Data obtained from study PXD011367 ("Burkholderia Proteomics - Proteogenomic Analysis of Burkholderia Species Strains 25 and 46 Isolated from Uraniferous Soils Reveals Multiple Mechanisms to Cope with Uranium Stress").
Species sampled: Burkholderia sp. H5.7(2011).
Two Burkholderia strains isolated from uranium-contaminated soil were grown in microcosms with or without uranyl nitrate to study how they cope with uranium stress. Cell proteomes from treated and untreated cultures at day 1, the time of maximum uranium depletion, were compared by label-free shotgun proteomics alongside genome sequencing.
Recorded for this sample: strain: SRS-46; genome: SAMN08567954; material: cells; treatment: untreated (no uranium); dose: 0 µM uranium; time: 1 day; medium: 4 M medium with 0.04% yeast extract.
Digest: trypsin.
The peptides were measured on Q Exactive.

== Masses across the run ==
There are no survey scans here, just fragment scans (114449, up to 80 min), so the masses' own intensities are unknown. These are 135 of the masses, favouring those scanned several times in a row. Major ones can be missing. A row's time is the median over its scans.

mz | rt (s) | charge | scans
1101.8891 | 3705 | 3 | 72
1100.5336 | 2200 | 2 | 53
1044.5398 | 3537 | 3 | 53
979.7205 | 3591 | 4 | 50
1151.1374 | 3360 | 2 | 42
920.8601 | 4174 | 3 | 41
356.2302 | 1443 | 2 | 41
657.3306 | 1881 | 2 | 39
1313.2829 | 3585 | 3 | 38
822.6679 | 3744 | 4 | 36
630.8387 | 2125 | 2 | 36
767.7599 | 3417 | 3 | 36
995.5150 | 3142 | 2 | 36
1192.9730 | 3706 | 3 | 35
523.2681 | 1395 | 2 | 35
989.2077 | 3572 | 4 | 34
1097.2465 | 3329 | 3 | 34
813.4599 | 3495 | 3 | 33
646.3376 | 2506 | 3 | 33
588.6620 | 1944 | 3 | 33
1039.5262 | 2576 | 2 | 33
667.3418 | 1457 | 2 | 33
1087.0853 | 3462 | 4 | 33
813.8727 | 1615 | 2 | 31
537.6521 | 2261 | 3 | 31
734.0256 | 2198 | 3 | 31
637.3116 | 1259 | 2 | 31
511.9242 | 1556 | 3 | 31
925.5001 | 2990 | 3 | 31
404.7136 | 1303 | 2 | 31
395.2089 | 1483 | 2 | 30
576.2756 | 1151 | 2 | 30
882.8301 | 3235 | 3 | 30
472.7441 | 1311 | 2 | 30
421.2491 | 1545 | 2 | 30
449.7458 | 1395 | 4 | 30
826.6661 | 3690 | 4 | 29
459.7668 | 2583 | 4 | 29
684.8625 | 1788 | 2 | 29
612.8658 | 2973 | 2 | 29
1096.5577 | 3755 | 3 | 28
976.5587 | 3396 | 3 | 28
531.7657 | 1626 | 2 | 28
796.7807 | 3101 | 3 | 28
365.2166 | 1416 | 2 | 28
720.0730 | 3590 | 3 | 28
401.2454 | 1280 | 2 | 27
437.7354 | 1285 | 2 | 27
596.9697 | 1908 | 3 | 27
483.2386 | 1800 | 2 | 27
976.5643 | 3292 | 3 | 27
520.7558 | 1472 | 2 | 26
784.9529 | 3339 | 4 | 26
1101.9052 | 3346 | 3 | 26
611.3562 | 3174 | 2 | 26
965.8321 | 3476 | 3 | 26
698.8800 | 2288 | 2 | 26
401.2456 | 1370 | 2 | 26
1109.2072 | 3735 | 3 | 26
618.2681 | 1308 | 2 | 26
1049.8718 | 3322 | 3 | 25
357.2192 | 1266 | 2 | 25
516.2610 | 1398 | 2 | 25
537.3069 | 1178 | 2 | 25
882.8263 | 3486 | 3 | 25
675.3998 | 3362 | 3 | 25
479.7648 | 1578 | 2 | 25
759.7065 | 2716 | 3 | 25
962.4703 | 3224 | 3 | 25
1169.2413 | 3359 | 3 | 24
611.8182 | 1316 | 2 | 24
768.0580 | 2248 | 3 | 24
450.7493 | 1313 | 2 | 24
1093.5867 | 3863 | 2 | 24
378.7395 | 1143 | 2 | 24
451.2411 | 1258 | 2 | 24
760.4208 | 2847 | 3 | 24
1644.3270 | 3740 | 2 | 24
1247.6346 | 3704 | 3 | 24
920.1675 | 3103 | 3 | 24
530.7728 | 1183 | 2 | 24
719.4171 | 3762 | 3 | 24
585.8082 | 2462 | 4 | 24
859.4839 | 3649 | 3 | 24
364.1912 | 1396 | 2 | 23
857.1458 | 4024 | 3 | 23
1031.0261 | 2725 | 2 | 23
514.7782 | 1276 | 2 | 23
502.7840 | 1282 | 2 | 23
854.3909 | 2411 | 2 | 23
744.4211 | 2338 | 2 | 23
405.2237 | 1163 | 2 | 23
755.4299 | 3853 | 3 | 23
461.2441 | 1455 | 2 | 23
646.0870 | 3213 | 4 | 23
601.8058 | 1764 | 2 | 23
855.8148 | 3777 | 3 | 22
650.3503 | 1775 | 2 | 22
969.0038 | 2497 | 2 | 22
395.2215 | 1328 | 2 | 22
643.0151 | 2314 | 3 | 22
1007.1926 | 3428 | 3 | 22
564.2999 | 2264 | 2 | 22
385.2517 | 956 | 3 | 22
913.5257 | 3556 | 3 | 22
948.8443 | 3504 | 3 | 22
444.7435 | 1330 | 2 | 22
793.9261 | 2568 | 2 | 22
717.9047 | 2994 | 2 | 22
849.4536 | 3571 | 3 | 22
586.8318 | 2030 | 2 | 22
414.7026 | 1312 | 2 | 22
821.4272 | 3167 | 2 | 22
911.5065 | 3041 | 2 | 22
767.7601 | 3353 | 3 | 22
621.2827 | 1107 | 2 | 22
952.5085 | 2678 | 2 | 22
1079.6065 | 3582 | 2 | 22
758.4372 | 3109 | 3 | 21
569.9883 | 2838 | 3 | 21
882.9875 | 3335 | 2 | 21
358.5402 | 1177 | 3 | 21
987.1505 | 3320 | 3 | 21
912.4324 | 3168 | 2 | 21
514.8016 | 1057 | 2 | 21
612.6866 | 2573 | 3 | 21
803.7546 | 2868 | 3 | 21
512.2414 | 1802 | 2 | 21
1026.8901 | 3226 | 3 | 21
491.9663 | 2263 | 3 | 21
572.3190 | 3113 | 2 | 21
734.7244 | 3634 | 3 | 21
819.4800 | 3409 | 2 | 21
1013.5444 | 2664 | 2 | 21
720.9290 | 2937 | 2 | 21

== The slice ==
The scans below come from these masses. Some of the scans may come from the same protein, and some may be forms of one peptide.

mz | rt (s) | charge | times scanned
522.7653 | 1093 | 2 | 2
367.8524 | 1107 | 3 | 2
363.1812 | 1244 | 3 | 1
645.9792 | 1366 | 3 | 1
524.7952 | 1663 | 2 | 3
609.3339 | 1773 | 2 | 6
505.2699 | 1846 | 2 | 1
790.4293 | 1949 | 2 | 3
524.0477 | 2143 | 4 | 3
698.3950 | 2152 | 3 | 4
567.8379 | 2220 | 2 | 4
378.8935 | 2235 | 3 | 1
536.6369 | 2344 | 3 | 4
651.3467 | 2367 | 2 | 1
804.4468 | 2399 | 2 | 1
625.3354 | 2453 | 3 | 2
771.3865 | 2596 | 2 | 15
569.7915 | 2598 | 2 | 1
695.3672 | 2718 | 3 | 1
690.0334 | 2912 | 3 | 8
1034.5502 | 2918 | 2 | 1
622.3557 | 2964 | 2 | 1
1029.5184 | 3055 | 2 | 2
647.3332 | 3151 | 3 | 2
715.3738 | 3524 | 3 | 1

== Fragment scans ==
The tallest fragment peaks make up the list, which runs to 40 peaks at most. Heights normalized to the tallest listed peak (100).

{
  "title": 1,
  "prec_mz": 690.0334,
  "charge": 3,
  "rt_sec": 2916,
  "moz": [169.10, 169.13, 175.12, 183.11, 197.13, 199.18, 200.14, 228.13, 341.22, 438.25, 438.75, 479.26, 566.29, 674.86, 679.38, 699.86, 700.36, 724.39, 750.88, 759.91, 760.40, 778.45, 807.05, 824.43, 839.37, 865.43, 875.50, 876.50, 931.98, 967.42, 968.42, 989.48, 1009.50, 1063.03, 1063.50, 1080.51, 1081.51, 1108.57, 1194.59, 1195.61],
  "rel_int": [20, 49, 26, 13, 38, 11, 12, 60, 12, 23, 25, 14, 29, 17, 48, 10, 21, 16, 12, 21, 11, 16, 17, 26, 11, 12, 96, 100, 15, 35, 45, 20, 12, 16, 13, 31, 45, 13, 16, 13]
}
Match: KMFSNTEELLPVISFNAK [90%]
Ion assignments:
  479.26 y4
  566.29 y5
  679.38 y6
  778.45 y7
  875.50 y8
  438.25 y8++
  967.42 b8
  1080.51 b9
  200.14 y2-H2O
  438.75 y8++ isotope
  876.50 y8 isotope

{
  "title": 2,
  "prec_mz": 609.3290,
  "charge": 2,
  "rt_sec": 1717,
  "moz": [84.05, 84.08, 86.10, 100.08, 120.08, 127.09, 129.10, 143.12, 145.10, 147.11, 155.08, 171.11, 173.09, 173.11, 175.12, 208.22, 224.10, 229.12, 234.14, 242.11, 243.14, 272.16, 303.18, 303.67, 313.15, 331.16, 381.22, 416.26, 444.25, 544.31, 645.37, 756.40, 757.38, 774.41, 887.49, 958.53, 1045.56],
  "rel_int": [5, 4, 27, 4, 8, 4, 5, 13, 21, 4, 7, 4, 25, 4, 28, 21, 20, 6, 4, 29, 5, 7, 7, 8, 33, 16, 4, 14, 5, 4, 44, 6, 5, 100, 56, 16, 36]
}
Match: ATSAIETQLQR [99%]
Ion assignments:
  175.12 y1
  303.18 y2
  416.26 y3
  544.31 y4
  645.37 y5
  774.41 y6
  887.49 y7
  958.53 y8
  1045.56 y9
  173.09 b2
  331.16 b4
  444.25 b5
  756.40 y6-H2O
  757.38 y6-NH3
  155.08 b2-H2O
  242.11 b3-H2O
  313.15 b4-H2O
  145.10 a2
  272.16 int(SAI)
  84.05 immonium E-H2O
  86.10 immonium L/I

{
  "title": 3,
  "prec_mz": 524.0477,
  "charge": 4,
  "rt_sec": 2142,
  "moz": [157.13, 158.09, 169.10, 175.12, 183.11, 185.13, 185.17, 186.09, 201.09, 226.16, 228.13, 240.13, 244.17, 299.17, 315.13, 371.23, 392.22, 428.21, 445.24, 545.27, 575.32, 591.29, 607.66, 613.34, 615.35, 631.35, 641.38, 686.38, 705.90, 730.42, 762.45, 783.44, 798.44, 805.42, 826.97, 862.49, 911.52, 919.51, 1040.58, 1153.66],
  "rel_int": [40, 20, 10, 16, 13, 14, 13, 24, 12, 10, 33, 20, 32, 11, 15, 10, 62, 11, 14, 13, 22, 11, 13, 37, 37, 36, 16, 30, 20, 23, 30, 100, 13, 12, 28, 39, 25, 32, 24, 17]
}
Match: AALNAELEKIEKPAGISNPK [99%]
Ion assignments:
  244.17 y2
  445.24 y4
  615.35 y6
  686.38 y7
  783.44 y8
  392.22 y8++
  1040.58 y10
  1153.66 y11
  641.38 y12++
  705.90 y13++
  762.45 y14++
  826.97 y15++
  862.49 y16++
  575.32 y16+++
  919.51 y17++
  613.34 y17+++
  226.16 y2-H2O
  428.21 y4-NH3
  299.17 y6-H2O++
  157.13 int(AL-CO)
  158.09 int(NA-CO)
  169.10 int(PA)
  185.13 int(AL)
  186.09 int(NA)
  201.09 int(AE)
  228.13 int(LN)
  315.13 int(NAE)
  371.23 int(LEK)

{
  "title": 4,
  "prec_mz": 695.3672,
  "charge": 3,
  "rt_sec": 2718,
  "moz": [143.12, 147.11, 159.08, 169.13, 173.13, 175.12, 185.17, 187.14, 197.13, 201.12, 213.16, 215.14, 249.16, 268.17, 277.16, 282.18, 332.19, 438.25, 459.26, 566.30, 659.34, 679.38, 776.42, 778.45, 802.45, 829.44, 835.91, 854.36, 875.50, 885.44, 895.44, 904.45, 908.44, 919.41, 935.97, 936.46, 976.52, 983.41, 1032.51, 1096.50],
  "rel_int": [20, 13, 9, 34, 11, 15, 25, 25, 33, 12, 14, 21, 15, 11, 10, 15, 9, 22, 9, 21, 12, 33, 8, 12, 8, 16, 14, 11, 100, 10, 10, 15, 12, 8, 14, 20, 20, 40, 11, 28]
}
Compared with scan 1, the neutral mass is about 16.00 Da heavier. Recurring here: that scan's y5, y6, y7, y8 and y8++. Moved by the same mass: that scan's b8 to 983.41, b9 to 1096.50.
Match: KM(ox)FSNTEELLPVISFNAK [99%]
Ion assignments:
  147.11 y1
  332.19 y3
  566.30 y5
  679.38 y6
  778.45 y7
  875.50 y8
  438.25 y8++
  854.36 b7
  983.41 b8
  1096.50 b9
  201.12 y2-NH3
  919.41 b8-CH4SO
  1032.51 b9-CH4SO
  169.13 int(PV-CO)
  185.17 int(VI-CO)
  197.13 int(PV)
  213.16 int(VI)

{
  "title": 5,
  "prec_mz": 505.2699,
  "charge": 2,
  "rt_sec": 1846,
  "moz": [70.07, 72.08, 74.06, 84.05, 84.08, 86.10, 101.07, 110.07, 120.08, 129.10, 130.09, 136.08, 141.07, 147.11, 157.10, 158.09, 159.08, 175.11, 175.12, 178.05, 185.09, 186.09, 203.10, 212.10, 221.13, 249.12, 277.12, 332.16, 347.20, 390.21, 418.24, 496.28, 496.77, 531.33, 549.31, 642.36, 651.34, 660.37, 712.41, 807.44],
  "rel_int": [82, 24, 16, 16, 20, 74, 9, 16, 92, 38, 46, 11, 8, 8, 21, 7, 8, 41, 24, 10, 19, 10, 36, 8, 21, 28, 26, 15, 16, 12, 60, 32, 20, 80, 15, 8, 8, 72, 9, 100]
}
Match: TTFEIAATR [99%]
Ion assignments:
  175.12 y1
  347.20 y3
  418.24 y4
  531.33 y5
  660.37 y6
  807.44 y7
  203.10 b2
  158.09 y1-NH3
  642.36 y6-H2O
  185.09 b2-H2O
  332.16 b3-H2O
  74.06 a1
  175.11 a2
  221.13 int(TF-CO)
  249.12 int(TF)
  277.12 int(FE)
  84.05 immonium E-H2O
  86.10 immonium L/I
  120.08 immonium F

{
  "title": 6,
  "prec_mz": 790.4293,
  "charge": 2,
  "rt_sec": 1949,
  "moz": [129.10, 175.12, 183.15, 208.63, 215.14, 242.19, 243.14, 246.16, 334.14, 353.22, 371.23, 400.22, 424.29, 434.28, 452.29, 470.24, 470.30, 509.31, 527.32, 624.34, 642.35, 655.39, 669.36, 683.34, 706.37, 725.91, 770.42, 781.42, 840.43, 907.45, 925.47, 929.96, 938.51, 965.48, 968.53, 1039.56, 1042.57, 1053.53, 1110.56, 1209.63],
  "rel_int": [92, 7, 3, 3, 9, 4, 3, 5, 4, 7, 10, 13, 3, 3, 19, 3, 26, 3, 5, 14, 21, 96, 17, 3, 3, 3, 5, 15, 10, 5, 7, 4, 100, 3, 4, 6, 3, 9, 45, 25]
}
Match: unknown

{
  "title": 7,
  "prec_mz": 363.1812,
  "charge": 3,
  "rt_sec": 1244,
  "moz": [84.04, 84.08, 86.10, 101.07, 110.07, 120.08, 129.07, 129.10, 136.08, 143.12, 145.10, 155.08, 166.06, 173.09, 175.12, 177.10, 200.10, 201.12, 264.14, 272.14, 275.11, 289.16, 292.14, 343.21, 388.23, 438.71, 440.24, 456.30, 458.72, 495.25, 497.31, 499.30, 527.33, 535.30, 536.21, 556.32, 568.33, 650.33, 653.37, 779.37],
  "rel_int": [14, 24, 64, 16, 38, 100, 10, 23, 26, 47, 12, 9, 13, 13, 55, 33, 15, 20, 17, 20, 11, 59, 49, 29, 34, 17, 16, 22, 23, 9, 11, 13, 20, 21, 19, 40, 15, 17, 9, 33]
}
Match: (carb)-KHEDFVNR [65%]; else K(carb)HEDFVNR [20%]
The peaks do not settle the modification site.
Ion assignments (first sequence):
  175.12 y1
  289.16 y2
  388.23 y3
  535.30 y4
  650.33 y5
  779.37 y6
  458.72 y7++
  272.14 y2-NH3
  292.14 b2-NH3
  536.21 b4-NH3
  84.04 immonium E-H2O
  84.08 immonium K-NH3
  110.07 immonium H
  120.08 immonium F

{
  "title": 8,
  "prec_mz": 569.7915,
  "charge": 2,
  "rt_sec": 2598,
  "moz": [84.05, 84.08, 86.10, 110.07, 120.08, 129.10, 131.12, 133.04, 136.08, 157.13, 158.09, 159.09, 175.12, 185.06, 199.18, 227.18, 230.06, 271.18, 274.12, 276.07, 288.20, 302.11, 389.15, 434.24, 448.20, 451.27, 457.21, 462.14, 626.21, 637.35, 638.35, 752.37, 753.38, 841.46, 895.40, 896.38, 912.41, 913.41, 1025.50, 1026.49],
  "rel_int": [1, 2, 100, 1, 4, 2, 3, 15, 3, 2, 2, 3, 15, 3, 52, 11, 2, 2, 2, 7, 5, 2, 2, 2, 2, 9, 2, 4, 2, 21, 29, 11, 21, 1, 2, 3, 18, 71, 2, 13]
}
Match: LLC(cam)DWYLR [99%]
Ion assignments:
  175.12 y1
  288.20 y2
  451.27 y3
  637.35 y4
  752.37 y5
  912.41 y6
  1025.50 y7
  227.18 b2
  158.09 y1-NH3
  271.18 y2-NH3
  434.24 y3-NH3
  199.18 a2
  274.12 int(LC(cam))
  276.07 int(C(cam)D)
  302.11 int(DW)
  389.15 int(LC(cam)D)
  462.14 int(C(cam)DW)
  86.10 immonium L/I
  133.04 immonium C(cam)
  136.08 immonium Y
  159.09 immonium W

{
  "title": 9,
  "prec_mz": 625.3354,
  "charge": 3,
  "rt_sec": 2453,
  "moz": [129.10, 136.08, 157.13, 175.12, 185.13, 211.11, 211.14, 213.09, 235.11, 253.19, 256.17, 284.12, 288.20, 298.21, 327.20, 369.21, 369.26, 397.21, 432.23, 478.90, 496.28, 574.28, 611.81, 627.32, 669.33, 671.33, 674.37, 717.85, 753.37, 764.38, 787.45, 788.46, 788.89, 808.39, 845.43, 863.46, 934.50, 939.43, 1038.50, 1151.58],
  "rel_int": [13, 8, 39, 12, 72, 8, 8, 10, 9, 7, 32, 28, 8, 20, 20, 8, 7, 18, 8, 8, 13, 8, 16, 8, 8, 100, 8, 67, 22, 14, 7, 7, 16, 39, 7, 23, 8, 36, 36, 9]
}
Match: LALAAPDAIVMHPGPMNR [99%]
Ion assignments:
  175.12 y1
  574.28 y5
  671.33 y6
  808.39 y7
  939.43 y8
  1038.50 y9
  1151.58 y10
  611.81 y11++
  669.33 y12++
  717.85 y13++
  753.37 y14++
  788.89 y15++
  845.43 y16++
  185.13 b2
  298.21 b3
  157.13 a2
  213.09 int(PD)
  256.17 int(ALA)
  284.12 int(APD)
  327.20 int(ALAA)
  397.21 int(PDAI)
  496.28 int(PDAIV)
  627.32 int(PDAIVM)

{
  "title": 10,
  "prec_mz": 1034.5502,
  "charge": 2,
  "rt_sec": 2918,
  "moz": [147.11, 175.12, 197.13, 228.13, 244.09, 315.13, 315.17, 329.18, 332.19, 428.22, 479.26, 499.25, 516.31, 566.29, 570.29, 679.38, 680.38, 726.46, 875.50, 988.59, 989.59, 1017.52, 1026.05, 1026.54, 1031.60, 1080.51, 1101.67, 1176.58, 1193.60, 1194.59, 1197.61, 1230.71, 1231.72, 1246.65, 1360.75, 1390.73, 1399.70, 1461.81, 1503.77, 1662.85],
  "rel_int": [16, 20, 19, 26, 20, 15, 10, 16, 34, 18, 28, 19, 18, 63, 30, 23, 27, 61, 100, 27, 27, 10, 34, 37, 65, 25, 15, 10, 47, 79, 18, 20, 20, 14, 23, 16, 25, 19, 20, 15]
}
The same neutral mass as scan 1, in a different charge state and at about the same time. Recurring here: scan 1's b9, y4, y5, y6 and y8.
Match: KMFSNTEELLPVISFNAK [99%]
Ion assignments:
  147.11 y1
  332.19 y3
  479.26 y4
  566.29 y5
  679.38 y6
  875.50 y8
  988.59 y9
  1101.67 y10
  1230.71 y11
  680.38 y12++
  1080.51 b9
  1193.60 b10
  315.17 y3-NH3
  989.59 y9 isotope

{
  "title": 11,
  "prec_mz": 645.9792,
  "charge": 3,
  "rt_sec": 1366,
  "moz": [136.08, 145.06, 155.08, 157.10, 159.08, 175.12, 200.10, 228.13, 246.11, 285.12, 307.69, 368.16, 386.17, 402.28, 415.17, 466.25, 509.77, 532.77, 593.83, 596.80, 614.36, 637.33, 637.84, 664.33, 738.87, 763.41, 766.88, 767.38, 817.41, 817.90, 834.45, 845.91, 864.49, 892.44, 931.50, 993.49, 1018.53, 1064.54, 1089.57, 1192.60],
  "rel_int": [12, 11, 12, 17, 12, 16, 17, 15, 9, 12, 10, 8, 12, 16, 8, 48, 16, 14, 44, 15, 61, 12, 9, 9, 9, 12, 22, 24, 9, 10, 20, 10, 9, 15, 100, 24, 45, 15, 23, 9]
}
Match: SGTGTGSGGNAASPGYPDKVR [99%]
Ion assignments:
  175.12 y1
  402.28 y3
  614.36 y5
  307.69 y5++
  834.45 y7
  931.50 y8
  466.25 y8++
  1018.53 y9
  509.77 y9++
  1089.57 y10
  637.84 y12++
  766.88 y16++
  845.91 y18++
  145.06 b2
  246.11 b3
  285.12 b4-H2O
  386.17 b5-H2O
  155.08 int(PG)
  159.08 int(GT)
  136.08 immonium Y
  767.38 y16++ isotope

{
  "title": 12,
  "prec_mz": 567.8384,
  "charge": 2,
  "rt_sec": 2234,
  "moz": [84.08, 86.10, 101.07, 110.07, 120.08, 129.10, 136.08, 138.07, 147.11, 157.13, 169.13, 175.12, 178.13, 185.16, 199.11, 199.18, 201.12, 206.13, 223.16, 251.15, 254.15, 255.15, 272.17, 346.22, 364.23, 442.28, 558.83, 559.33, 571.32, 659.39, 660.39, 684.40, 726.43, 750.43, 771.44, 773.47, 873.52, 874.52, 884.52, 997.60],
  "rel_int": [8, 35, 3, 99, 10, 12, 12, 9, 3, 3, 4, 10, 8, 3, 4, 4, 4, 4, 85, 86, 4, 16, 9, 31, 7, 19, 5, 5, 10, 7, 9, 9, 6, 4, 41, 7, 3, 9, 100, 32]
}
Match: HLLSIEGLPR [99%]
Ion assignments:
  175.12 y1
  272.17 y2
  442.28 y4
  571.32 y5
  684.40 y6
  771.44 y7
  884.52 y8
  997.60 y9
  251.15 b2
  364.23 b3
  255.15 y2-NH3
  346.22 b3-H2O
  223.16 a2
  558.83 precursor-H2O++
  201.12 int(LS)
  86.10 immonium L/I
  110.07 immonium H
  559.33 precursor-H2O++ isotope

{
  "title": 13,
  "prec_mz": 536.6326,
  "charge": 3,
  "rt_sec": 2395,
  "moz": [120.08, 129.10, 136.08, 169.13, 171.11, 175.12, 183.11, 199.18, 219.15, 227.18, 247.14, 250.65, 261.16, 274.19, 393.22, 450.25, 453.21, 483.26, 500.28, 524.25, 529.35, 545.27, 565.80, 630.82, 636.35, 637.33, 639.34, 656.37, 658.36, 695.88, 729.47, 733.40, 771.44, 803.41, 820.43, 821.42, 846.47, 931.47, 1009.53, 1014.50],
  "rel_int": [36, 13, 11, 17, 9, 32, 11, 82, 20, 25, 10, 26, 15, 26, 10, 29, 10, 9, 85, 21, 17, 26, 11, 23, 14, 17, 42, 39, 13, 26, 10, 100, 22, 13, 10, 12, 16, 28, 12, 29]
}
Match: SDIHALTTLGVPEVR [99%]
Ion assignments:
  175.12 y1
  274.19 y2
  500.28 y4
  250.65 y4++
  656.37 y6
  453.21 b4
  524.25 b5
  637.33 b6
  1009.53 b10
  483.26 y4-NH3
  821.42 b8-H2O

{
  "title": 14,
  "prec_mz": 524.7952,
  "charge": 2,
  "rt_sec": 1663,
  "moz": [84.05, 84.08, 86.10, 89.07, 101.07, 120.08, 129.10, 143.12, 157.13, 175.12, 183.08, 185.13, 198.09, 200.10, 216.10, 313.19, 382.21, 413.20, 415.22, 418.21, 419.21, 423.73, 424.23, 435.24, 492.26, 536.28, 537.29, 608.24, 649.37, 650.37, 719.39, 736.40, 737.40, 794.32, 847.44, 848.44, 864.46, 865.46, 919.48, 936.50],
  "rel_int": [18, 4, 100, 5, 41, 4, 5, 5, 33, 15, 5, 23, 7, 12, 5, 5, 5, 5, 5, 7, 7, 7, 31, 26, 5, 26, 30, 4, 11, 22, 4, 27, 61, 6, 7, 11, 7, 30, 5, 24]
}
Match: IAQSITPYR [99%]
Ion assignments:
  175.12 y1
  435.24 y3
  536.28 y4
  649.37 y5
  736.40 y6
  864.46 y7
  185.13 b2
  313.19 b3
  418.21 y3-NH3
  423.73 y7-H2O++
  382.21 b4-H2O
  157.13 a2
  198.09 int(QS-H2O)
  200.10 int(AQ)
  216.10 int(QS)
  84.05 immonium Q-NH3
  86.10 immonium L/I
  101.07 immonium Q

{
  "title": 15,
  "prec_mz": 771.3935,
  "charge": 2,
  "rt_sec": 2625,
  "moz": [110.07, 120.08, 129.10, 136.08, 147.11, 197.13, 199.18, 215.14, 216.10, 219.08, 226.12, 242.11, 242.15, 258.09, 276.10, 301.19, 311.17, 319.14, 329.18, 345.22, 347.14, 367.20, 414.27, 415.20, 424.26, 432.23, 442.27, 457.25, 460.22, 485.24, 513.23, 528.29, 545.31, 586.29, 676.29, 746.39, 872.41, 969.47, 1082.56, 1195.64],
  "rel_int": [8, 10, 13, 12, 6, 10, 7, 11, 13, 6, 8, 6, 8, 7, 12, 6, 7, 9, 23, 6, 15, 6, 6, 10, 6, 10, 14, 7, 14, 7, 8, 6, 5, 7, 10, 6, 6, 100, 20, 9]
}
Match: MSGALLPSAQEYFK [99%]
Ion assignments:
  147.11 y1
  457.25 y3
  586.29 y4
  872.41 y7
  969.47 y8
  485.24 y8++
  1082.56 y9
  1195.64 y10
  219.08 b2
  276.10 b3
  347.14 b4
  460.22 b5
  129.10 y1-H2O
  258.09 b3-H2O
  319.14 a4
  432.23 a5
  216.10 int(SGA)
  242.15 int(GAL)
  329.18 int(SGAL)
  513.23 int(PSAQE)
  676.29 int(PSAQEY)
  120.08 immonium F
  136.08 immonium Y

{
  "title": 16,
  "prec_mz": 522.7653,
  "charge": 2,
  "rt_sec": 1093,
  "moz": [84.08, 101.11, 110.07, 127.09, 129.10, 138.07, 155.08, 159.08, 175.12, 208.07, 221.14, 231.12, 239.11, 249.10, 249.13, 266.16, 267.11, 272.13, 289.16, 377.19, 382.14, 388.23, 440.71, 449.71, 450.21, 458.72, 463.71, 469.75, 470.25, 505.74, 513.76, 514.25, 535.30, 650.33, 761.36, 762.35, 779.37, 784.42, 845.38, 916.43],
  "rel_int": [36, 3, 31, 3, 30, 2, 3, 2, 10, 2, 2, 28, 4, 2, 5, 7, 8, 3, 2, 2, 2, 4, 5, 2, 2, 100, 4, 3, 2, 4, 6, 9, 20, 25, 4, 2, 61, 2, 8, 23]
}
Match: KHEDFVNR [99%]
Ion assignments:
  175.12 y1
  289.16 y2
  388.23 y3
  535.30 y4
  650.33 y5
  779.37 y6
  916.43 y7
  458.72 y7++
  266.16 b2
  272.13 y2-NH3
  761.36 y6-H2O
  762.35 y6-NH3
  449.71 y7-H2O++
  450.21 y7-NH3++
  249.13 b2-NH3
  377.19 b3-H2O
  101.11 a1
  513.76 precursor-H2O++
  514.25 precursor-NH3++
  239.11 int(HE-CO)
  249.10 int(HE-H2O)
  267.11 int(HE)
  382.14 int(HED)
  84.08 immonium K-NH3
  110.07 immonium H

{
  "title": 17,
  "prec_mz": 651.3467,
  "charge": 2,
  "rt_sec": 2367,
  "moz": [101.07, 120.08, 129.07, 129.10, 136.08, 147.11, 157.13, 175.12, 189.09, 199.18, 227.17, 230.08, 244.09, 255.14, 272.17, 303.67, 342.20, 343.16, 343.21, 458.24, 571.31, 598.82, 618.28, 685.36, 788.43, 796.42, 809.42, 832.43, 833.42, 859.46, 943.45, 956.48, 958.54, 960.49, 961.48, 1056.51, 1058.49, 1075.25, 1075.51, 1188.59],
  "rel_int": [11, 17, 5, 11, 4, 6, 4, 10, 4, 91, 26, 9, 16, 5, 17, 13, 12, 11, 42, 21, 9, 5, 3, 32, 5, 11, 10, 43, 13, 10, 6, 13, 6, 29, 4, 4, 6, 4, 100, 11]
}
Match: IIDQFNLDAPR [99%]
Ion assignments:
  175.12 y1
  272.17 y2
  343.21 y3
  458.24 y4
  571.31 y5
  685.36 y6
  832.43 y7
  960.49 y8
  1075.51 y9
  1188.59 y10
  227.17 b2
  342.20 b3
  255.14 y2-NH3
  943.45 y8-NH3
  1058.49 y9-NH3
  199.18 a2
  244.09 int(DQ)
  343.16 int(NLD)
  101.07 immonium Q
  120.08 immonium F

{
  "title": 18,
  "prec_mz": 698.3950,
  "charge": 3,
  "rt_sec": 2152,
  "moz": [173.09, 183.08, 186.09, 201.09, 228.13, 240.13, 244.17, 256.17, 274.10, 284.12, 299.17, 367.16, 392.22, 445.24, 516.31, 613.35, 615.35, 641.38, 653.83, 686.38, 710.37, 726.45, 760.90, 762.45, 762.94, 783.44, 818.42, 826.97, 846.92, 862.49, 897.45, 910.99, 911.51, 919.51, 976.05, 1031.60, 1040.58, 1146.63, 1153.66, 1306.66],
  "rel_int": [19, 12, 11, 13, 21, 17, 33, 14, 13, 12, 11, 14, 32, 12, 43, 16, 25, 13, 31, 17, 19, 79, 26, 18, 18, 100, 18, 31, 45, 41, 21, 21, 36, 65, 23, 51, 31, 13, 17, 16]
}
Same neutral mass as scan 3, at another charge and at about the same time. The peaks in common include that scan's y8++, y10, y11, y12++, y14++, y15++, y16++ and y17++.
Match: AALNAELEKIEKPAGISNPK [99%]
Ion assignments:
  244.17 y2
  445.24 y4
  615.35 y6
  686.38 y7
  783.44 y8
  392.22 y8++
  1040.58 y10
  1153.66 y11
  641.38 y12++
  762.45 y14++
  826.97 y15++
  862.49 y16++
  919.51 y17++
  976.05 y18++
  256.17 b3
  299.17 y6-H2O++
  910.99 y17-NH3++
  173.09 int(AE-CO)
  183.08 int(AE-H2O)
  186.09 int(NA)
  201.09 int(AE)
  228.13 int(LN)
  762.94 y14++ isotope

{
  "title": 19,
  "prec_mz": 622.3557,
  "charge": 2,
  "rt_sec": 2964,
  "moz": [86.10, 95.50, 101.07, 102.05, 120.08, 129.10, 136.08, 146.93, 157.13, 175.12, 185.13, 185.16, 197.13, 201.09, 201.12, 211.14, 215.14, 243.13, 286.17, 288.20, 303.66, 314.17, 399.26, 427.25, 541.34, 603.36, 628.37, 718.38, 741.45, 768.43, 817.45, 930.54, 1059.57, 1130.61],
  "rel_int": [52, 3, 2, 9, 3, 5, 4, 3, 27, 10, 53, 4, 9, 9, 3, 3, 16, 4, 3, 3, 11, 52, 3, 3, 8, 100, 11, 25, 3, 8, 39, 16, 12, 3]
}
Match: LAEIVDPFALR [99%]
Ion assignments:
  175.12 y1
  288.20 y2
  603.36 y5
  718.38 y6
  817.45 y7
  930.54 y8
  1059.57 y9
  1130.61 y10
  185.13 b2
  314.17 b3
  427.25 b4
  157.13 a2
  286.17 a3
  399.26 a4
  201.09 int(AE)
  215.14 int(EI-CO)
  243.13 int(EI)
  86.10 immonium L/I
  102.05 immonium E
  120.08 immonium F

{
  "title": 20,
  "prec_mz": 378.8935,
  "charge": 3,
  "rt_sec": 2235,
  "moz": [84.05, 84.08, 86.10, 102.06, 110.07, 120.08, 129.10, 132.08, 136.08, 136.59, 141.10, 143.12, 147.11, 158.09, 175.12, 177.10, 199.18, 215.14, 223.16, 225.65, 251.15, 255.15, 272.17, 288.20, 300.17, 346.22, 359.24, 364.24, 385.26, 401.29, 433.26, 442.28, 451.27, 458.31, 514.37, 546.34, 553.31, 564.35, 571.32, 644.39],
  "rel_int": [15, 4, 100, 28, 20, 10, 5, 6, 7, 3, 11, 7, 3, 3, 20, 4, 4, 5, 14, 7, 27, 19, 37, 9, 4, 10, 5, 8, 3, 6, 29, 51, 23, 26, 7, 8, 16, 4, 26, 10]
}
Same neutral mass as scan 12, at another charge and at about the same time. Recurring here: scan 12's b2, b3, y1, y2, y4 and y5.
Match: HLLSIEGLPR [99%]
Ion assignments:
  175.12 y1
  272.17 y2
  136.59 y2++
  385.26 y3
  442.28 y4
  571.32 y5
  251.15 b2
  364.24 b3
  451.27 b4
  564.35 b5
  158.09 y1-NH3
  255.15 y2-NH3
  553.31 y5-H2O
  346.22 b3-H2O
  433.26 b4-H2O
  546.34 b5-H2O
  223.16 a2
  84.05 immonium E-H2O
  86.10 immonium L/I
  102.06 immonium E
  110.07 immonium H

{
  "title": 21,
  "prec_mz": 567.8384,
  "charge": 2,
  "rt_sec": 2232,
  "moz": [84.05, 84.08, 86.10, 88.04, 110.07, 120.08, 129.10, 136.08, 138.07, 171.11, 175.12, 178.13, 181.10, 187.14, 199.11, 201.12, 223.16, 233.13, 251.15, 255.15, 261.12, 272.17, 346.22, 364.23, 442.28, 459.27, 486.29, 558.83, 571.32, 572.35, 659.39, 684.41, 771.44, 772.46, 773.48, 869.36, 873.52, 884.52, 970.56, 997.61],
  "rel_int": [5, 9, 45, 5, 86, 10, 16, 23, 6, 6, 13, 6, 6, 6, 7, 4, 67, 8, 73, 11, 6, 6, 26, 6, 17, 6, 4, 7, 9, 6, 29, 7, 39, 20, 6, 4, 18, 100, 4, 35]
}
The same precursor as scan 12 and at about the same time. Recurring here: that scan's y1, y2, y4, y5, y6, y7, y8 and y9.
Match: HLLSIEGLPR [99%]
Ion assignments:
  175.12 y1
  272.17 y2
  442.28 y4
  571.32 y5
  684.41 y6
  771.44 y7
  884.52 y8
  997.61 y9
  251.15 b2
  364.23 b3
  255.15 y2-NH3
  346.22 b3-H2O
  223.16 a2
  558.83 precursor-H2O++
  171.11 int(GL)
  201.12 int(LS)
  84.05 immonium E-H2O
  86.10 immonium L/I
  110.07 immonium H

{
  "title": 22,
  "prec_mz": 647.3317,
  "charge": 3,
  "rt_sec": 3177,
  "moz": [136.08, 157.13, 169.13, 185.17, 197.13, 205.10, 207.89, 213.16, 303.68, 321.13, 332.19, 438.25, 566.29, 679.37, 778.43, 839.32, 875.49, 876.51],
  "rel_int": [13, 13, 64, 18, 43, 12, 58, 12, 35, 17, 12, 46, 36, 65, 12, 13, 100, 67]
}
Compared with scan 1, this peptide measures about 128.11 Da lighter. Shared peaks include that scan's y5, y6, y8 and y8++. Shifted by that mass: that scan's b8 to 839.32 (b7 here).
Match: MFSNTEELLPVISFNAK [90%]
Ion assignments:
  332.19 y3
  566.29 y5
  679.37 y6
  778.43 y7
  875.49 y8
  438.25 y8++
  839.32 b7
  169.13 int(PV-CO)
  185.17 int(VI-CO)
  197.13 int(PV)
  213.16 int(VI)

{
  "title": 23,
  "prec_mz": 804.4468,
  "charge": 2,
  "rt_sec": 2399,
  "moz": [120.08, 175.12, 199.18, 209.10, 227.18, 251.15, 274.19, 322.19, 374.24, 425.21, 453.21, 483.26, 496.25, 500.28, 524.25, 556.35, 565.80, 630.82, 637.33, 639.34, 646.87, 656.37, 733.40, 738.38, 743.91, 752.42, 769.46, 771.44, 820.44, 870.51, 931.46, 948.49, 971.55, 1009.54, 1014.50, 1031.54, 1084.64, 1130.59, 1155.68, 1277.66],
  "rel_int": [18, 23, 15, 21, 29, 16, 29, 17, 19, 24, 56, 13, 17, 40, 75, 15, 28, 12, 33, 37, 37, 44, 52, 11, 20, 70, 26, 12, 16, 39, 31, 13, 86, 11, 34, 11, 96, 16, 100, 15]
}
The same neutral mass as scan 13, in a different charge state and at about the same time. The peaks in common include that scan's b4, b5, b6, b10, y1, y2, y4 and y6.
Match: SDIHALTTLGVPEVR [99%]
Ion assignments:
  175.12 y1
  274.19 y2
  500.28 y4
  656.37 y6
  769.46 y7
  870.51 y8
  971.55 y9
  1084.64 y10
  1155.68 y11
  646.87 y12++
  453.21 b4
  524.25 b5
  637.33 b6
  738.38 b7
  1009.54 b10
  483.26 y4-NH3
  425.21 a4
  496.25 a5
  209.10 int(HA)
  251.15 int(IH)
  322.19 int(IHA)

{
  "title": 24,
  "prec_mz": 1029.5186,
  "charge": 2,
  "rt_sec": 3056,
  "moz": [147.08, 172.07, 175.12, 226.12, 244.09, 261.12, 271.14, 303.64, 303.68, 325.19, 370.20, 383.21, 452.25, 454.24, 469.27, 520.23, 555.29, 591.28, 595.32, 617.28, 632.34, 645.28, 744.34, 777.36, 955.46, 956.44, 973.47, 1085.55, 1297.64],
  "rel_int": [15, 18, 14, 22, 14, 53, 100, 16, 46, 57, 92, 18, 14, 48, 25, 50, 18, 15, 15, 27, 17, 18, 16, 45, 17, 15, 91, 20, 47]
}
Match: no confident match

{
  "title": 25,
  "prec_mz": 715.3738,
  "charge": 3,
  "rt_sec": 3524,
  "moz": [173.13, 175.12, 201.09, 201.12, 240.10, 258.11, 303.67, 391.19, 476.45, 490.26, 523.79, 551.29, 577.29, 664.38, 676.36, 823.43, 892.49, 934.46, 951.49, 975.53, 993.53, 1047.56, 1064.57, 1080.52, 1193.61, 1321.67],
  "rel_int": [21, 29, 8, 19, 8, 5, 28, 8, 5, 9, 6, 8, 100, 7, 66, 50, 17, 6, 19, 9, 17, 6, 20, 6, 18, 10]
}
Match: SIVNHILDTAEQFVSVTDR [99%]
Ion assignments:
  175.12 y1
  391.19 y3
  490.26 y4
  577.29 y5
  676.36 y6
  823.43 y7
  951.49 y8
  1080.52 y9
  201.12 b2
  551.29 b5
  664.38 b6
  892.49 b8
  993.53 b9
  1064.57 b10
  1193.61 b11
  1321.67 b12
  934.46 y8-NH3
  975.53 b9-H2O
  1047.56 b10-NH3
  523.79 b10-H2O++
  173.13 a2
  201.09 int(AE)
  240.10 int(EQ-H2O)
  258.11 int(EQ)

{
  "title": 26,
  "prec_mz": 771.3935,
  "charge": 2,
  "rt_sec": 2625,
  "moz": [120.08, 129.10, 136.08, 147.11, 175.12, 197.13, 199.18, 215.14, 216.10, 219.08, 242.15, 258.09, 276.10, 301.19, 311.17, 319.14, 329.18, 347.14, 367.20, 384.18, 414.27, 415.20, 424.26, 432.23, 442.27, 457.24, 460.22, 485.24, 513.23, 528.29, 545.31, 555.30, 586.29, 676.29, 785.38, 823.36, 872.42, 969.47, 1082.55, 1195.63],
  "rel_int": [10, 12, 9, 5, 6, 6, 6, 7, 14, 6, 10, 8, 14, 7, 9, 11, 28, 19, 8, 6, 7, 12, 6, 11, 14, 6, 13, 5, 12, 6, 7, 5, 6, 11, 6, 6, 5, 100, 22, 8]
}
The same precursor as scan 15 and at about the same time. Shared peaks include that scan's y1, y3, y4, y7, y8, y8++, y9 and y10.
Match: MSGALLPSAQEYFK [99%]
Ion assignments:
  147.11 y1
  457.24 y3
  586.29 y4
  785.38 y6
  872.42 y7
  969.47 y8
  485.24 y8++
  1082.55 y9
  1195.63 y10
  219.08 b2
  276.10 b3
  347.14 b4
  460.22 b5
  129.10 y1-H2O
  258.09 b3-H2O
  555.30 b6-H2O
  319.14 a4
  432.23 a5
  216.10 int(SGA)
  242.15 int(GAL)
  329.18 int(SGAL)
  513.23 int(PSAQE)
  676.29 int(PSAQEY)
  120.08 immonium F
  136.08 immonium Y

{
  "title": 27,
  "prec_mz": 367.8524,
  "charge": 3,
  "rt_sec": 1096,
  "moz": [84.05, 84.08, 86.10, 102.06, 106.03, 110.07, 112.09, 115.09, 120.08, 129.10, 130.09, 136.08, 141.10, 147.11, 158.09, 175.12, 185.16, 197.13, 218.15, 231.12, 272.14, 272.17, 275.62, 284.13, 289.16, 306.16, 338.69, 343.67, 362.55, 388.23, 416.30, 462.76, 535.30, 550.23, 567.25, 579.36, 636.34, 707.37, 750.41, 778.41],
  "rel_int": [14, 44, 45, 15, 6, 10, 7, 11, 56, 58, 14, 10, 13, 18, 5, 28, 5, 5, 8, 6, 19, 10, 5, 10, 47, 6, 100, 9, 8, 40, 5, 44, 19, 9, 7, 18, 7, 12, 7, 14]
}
Relative to scan 16, the neutral mass is about 57.02 Da heavier. The peaks in common include that scan's y1, y2, y3 and y4.
Match: KH(cam)EDFVNR [60%]; else KHED(cam)FVNR [5%]; else KHE(cam)DFVNR [5%]
The peaks do not settle the modification site.
Ion assignments (first sequence):
  175.12 y1
  289.16 y2
  388.23 y3
  535.30 y4
  567.25 b4
  284.13 b4++
  158.09 y1-NH3
  272.14 y2-NH3
  306.16 b2-NH3
  550.23 b4-NH3
  275.62 b4-NH3++
  84.05 immonium E-H2O
  84.08 immonium K-NH3
  102.06 immonium E
  110.07 immonium H
  112.09 immonium R-NH3
  120.08 immonium F

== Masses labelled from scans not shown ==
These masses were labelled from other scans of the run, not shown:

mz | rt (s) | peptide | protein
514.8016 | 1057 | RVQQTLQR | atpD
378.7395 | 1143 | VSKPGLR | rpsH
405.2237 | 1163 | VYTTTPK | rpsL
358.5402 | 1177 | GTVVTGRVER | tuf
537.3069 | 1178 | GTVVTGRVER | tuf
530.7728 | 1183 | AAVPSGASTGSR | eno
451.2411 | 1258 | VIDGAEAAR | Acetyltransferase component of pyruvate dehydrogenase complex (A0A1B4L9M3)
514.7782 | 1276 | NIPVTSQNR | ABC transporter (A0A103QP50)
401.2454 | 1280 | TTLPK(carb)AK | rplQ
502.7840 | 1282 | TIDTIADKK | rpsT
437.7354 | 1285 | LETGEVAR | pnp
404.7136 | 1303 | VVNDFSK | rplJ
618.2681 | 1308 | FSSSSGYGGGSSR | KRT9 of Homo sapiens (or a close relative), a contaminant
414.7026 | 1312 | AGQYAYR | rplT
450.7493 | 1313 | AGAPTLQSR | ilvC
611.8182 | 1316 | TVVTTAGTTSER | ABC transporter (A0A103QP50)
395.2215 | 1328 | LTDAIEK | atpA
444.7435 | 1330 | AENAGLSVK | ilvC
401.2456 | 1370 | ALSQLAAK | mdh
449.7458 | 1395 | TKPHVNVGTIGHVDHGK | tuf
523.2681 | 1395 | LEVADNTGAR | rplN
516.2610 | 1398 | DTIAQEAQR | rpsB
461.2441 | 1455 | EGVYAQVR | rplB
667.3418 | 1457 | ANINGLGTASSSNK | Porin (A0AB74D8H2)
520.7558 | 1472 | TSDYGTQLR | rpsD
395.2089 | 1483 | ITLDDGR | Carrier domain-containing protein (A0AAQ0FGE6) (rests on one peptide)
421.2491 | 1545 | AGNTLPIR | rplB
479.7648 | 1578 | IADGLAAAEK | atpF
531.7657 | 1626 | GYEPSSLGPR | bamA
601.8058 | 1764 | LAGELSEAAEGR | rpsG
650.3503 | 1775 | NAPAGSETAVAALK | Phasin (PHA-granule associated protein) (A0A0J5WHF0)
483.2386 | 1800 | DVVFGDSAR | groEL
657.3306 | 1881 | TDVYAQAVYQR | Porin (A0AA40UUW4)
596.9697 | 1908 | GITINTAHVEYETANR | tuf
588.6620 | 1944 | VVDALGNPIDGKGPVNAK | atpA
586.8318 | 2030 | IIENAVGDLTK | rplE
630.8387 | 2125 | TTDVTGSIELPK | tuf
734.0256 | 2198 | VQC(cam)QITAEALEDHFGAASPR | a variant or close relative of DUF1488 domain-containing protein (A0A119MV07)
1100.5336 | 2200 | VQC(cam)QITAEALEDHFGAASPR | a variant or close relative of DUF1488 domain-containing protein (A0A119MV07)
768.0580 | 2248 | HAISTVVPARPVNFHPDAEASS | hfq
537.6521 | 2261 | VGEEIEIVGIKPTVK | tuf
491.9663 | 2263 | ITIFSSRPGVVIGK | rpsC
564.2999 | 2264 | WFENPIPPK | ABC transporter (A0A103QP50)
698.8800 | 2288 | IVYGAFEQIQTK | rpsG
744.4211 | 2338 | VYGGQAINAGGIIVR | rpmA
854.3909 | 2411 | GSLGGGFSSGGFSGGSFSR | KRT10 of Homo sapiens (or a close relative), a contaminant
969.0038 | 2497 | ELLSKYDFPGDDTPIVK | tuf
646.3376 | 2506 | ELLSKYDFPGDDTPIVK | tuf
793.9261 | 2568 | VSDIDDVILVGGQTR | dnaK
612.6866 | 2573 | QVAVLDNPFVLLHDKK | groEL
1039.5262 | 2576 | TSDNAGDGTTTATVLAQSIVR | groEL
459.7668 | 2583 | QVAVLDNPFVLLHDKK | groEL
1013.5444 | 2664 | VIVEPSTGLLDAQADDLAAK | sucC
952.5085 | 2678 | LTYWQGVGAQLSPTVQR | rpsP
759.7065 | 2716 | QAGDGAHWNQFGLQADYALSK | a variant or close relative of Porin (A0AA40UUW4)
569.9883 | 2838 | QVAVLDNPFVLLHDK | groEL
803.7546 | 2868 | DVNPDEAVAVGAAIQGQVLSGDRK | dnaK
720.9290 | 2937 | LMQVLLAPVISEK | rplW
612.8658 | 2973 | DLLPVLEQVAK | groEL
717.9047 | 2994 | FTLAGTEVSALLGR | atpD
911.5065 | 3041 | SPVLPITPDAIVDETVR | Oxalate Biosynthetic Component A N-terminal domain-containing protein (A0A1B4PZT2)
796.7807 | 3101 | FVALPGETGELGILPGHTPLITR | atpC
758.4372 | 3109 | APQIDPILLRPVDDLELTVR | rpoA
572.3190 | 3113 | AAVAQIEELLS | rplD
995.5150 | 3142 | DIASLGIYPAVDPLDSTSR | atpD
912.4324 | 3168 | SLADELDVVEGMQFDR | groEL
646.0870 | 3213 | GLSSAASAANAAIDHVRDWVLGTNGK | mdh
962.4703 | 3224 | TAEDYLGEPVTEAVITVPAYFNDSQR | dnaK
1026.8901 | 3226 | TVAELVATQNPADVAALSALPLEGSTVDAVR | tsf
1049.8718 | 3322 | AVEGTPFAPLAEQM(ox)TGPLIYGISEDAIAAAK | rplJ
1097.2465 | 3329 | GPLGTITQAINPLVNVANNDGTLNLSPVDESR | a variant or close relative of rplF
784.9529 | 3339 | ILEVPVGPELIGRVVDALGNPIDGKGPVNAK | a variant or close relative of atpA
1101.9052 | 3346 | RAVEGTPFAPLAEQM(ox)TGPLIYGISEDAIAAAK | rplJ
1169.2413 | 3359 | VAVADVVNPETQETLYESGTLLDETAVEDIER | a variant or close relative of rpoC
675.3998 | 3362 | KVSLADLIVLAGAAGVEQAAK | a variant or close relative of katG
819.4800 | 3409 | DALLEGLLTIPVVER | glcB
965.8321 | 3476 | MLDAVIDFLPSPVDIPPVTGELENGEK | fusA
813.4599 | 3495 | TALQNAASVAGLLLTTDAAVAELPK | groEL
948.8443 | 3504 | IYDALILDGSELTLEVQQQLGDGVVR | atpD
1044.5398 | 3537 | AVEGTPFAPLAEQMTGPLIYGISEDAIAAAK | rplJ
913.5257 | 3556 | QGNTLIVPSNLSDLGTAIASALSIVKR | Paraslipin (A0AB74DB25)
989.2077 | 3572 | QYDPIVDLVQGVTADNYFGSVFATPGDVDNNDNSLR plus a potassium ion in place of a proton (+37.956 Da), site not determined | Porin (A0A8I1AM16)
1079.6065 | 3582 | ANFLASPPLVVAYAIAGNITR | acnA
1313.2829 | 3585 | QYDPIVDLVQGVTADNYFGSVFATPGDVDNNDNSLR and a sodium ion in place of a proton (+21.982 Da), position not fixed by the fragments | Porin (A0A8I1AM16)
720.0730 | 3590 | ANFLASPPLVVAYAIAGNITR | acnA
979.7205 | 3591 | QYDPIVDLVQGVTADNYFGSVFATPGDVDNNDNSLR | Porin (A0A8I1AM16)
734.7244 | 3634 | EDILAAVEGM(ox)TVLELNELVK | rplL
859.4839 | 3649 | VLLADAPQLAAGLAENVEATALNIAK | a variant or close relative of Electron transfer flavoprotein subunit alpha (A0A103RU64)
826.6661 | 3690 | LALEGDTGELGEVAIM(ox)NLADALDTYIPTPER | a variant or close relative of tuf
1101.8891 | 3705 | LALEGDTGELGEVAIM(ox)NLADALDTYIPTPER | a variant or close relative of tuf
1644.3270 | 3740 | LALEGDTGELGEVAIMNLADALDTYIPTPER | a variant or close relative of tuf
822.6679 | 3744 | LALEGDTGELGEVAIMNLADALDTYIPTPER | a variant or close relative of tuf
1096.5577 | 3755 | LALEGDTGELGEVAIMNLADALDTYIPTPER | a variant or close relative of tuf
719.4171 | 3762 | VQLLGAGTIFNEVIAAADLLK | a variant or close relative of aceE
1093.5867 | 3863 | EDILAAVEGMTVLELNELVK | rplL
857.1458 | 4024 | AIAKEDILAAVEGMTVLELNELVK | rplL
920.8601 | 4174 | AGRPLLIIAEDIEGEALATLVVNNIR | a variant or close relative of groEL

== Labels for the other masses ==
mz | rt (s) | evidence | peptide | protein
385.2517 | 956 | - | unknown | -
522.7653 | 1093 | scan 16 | KHEDFVNR | PrkA AAA domain-containing protein (A0AA88Z2D6)
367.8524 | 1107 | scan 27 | KH(cam)EDFVNR (uncertain) | PrkA AAA domain-containing protein (A0AA88Z2D6), if the peptide is right
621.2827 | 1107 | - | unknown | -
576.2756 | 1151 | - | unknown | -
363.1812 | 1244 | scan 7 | (carb)-KHEDFVNR (site uncertain) | PrkA AAA domain-containing protein (A0AA88Z2D6)
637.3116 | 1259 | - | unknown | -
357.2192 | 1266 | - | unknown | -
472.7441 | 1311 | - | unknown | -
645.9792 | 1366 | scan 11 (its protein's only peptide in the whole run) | SGTGTGSGGNAASPGYPDKVR | tolA (rests on one peptide)
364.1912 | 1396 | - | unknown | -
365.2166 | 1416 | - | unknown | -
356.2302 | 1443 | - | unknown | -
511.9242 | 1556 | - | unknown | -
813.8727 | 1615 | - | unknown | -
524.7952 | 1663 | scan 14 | IAQSITPYR | bamE
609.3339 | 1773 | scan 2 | ATSAIETQLQR | histidine kinase (A0A102L1E6)
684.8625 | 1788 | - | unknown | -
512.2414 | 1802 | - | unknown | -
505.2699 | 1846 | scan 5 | TTFEIAATR | pyrB
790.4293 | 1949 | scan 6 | unknown | -
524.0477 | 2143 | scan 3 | AALNAELEKIEKPAGISNPK | PrkA AAA domain-containing protein (A0AA88Z2D6)
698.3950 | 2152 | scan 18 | AALNAELEKIEKPAGISNPK | PrkA AAA domain-containing protein (A0AA88Z2D6)
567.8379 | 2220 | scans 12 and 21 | HLLSIEGLPR | pyrB
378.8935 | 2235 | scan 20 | HLLSIEGLPR | pyrB
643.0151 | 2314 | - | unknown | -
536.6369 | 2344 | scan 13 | SDIHALTTLGVPEVR | pyrB
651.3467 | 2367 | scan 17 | IIDQFNLDAPR | histidine kinase (A0A102L1E6)
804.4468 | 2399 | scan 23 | SDIHALTTLGVPEVR | pyrB
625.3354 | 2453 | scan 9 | LALAAPDAIVMHPGPMNR | pyrB
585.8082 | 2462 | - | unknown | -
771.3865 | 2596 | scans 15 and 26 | MSGALLPSAQEYFK | pyrB
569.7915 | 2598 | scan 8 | LLC(cam)DWYLR | PrkA AAA domain-containing protein (A0AA88Z2D6)
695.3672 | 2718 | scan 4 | KM(ox)FSNTEELLPVISFNAK | PrkA AAA domain-containing protein (A0AA88Z2D6)
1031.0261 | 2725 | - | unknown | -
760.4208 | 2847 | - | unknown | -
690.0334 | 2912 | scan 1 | KMFSNTEELLPVISFNAK | PrkA AAA domain-containing protein (A0AA88Z2D6)
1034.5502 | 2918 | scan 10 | KMFSNTEELLPVISFNAK | PrkA AAA domain-containing protein (A0AA88Z2D6)
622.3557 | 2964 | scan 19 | LAEIVDPFALR | histidine kinase (A0A102L1E6)
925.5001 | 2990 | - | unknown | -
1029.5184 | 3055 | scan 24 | unknown | -
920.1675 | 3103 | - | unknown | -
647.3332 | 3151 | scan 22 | MFSNTEELLPVISFNAK | PrkA AAA domain-containing protein (A0AA88Z2D6)
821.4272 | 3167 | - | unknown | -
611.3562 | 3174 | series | probably an ethoxylated polymer, one of a series with steps of C2H4O | -
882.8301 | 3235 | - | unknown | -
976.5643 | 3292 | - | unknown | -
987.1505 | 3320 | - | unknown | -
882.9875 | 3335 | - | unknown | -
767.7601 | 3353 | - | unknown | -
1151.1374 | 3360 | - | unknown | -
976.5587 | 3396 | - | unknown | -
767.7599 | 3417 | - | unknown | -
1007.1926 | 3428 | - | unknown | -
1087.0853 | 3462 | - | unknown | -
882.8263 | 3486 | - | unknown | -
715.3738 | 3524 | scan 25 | SIVNHILDTAEQFVSVTDR | pyrB
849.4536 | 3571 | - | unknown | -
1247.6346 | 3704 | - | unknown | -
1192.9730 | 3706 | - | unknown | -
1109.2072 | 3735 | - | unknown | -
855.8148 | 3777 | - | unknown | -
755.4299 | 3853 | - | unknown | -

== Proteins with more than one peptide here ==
- Scans 1, 3, 4, 7, 8, 10, 16, 18 and 22: 5 peptides of PrkA AAA domain-containing protein (DM43_3556, A0AA88Z2D6, Burkholderia cepacia). These scans cover residues 527-546, 583-600, 608-615 and 628-635 of its 640 residues. Scan 27 may belong here too.
- Scans 2, 17 and 19: 3 peptides of histidine kinase (WI38_00445, A0A102L1E6, Burkholderia ubonensis). These scans cover residues 79-89, 298-308 and 1146-1156 of its 1236 residues.
- Scans 5, 9, 12, 13, 15, 20, 21, 23, 25 and 26: 6 peptides of Aspartate carbamoyltransferase (pyrB, A0A0J5W6C7, Burkholderia cepacia). These scans cover residues 40-68, 94-102, 208-222, 265-278 and 287-304 of its 343 residues.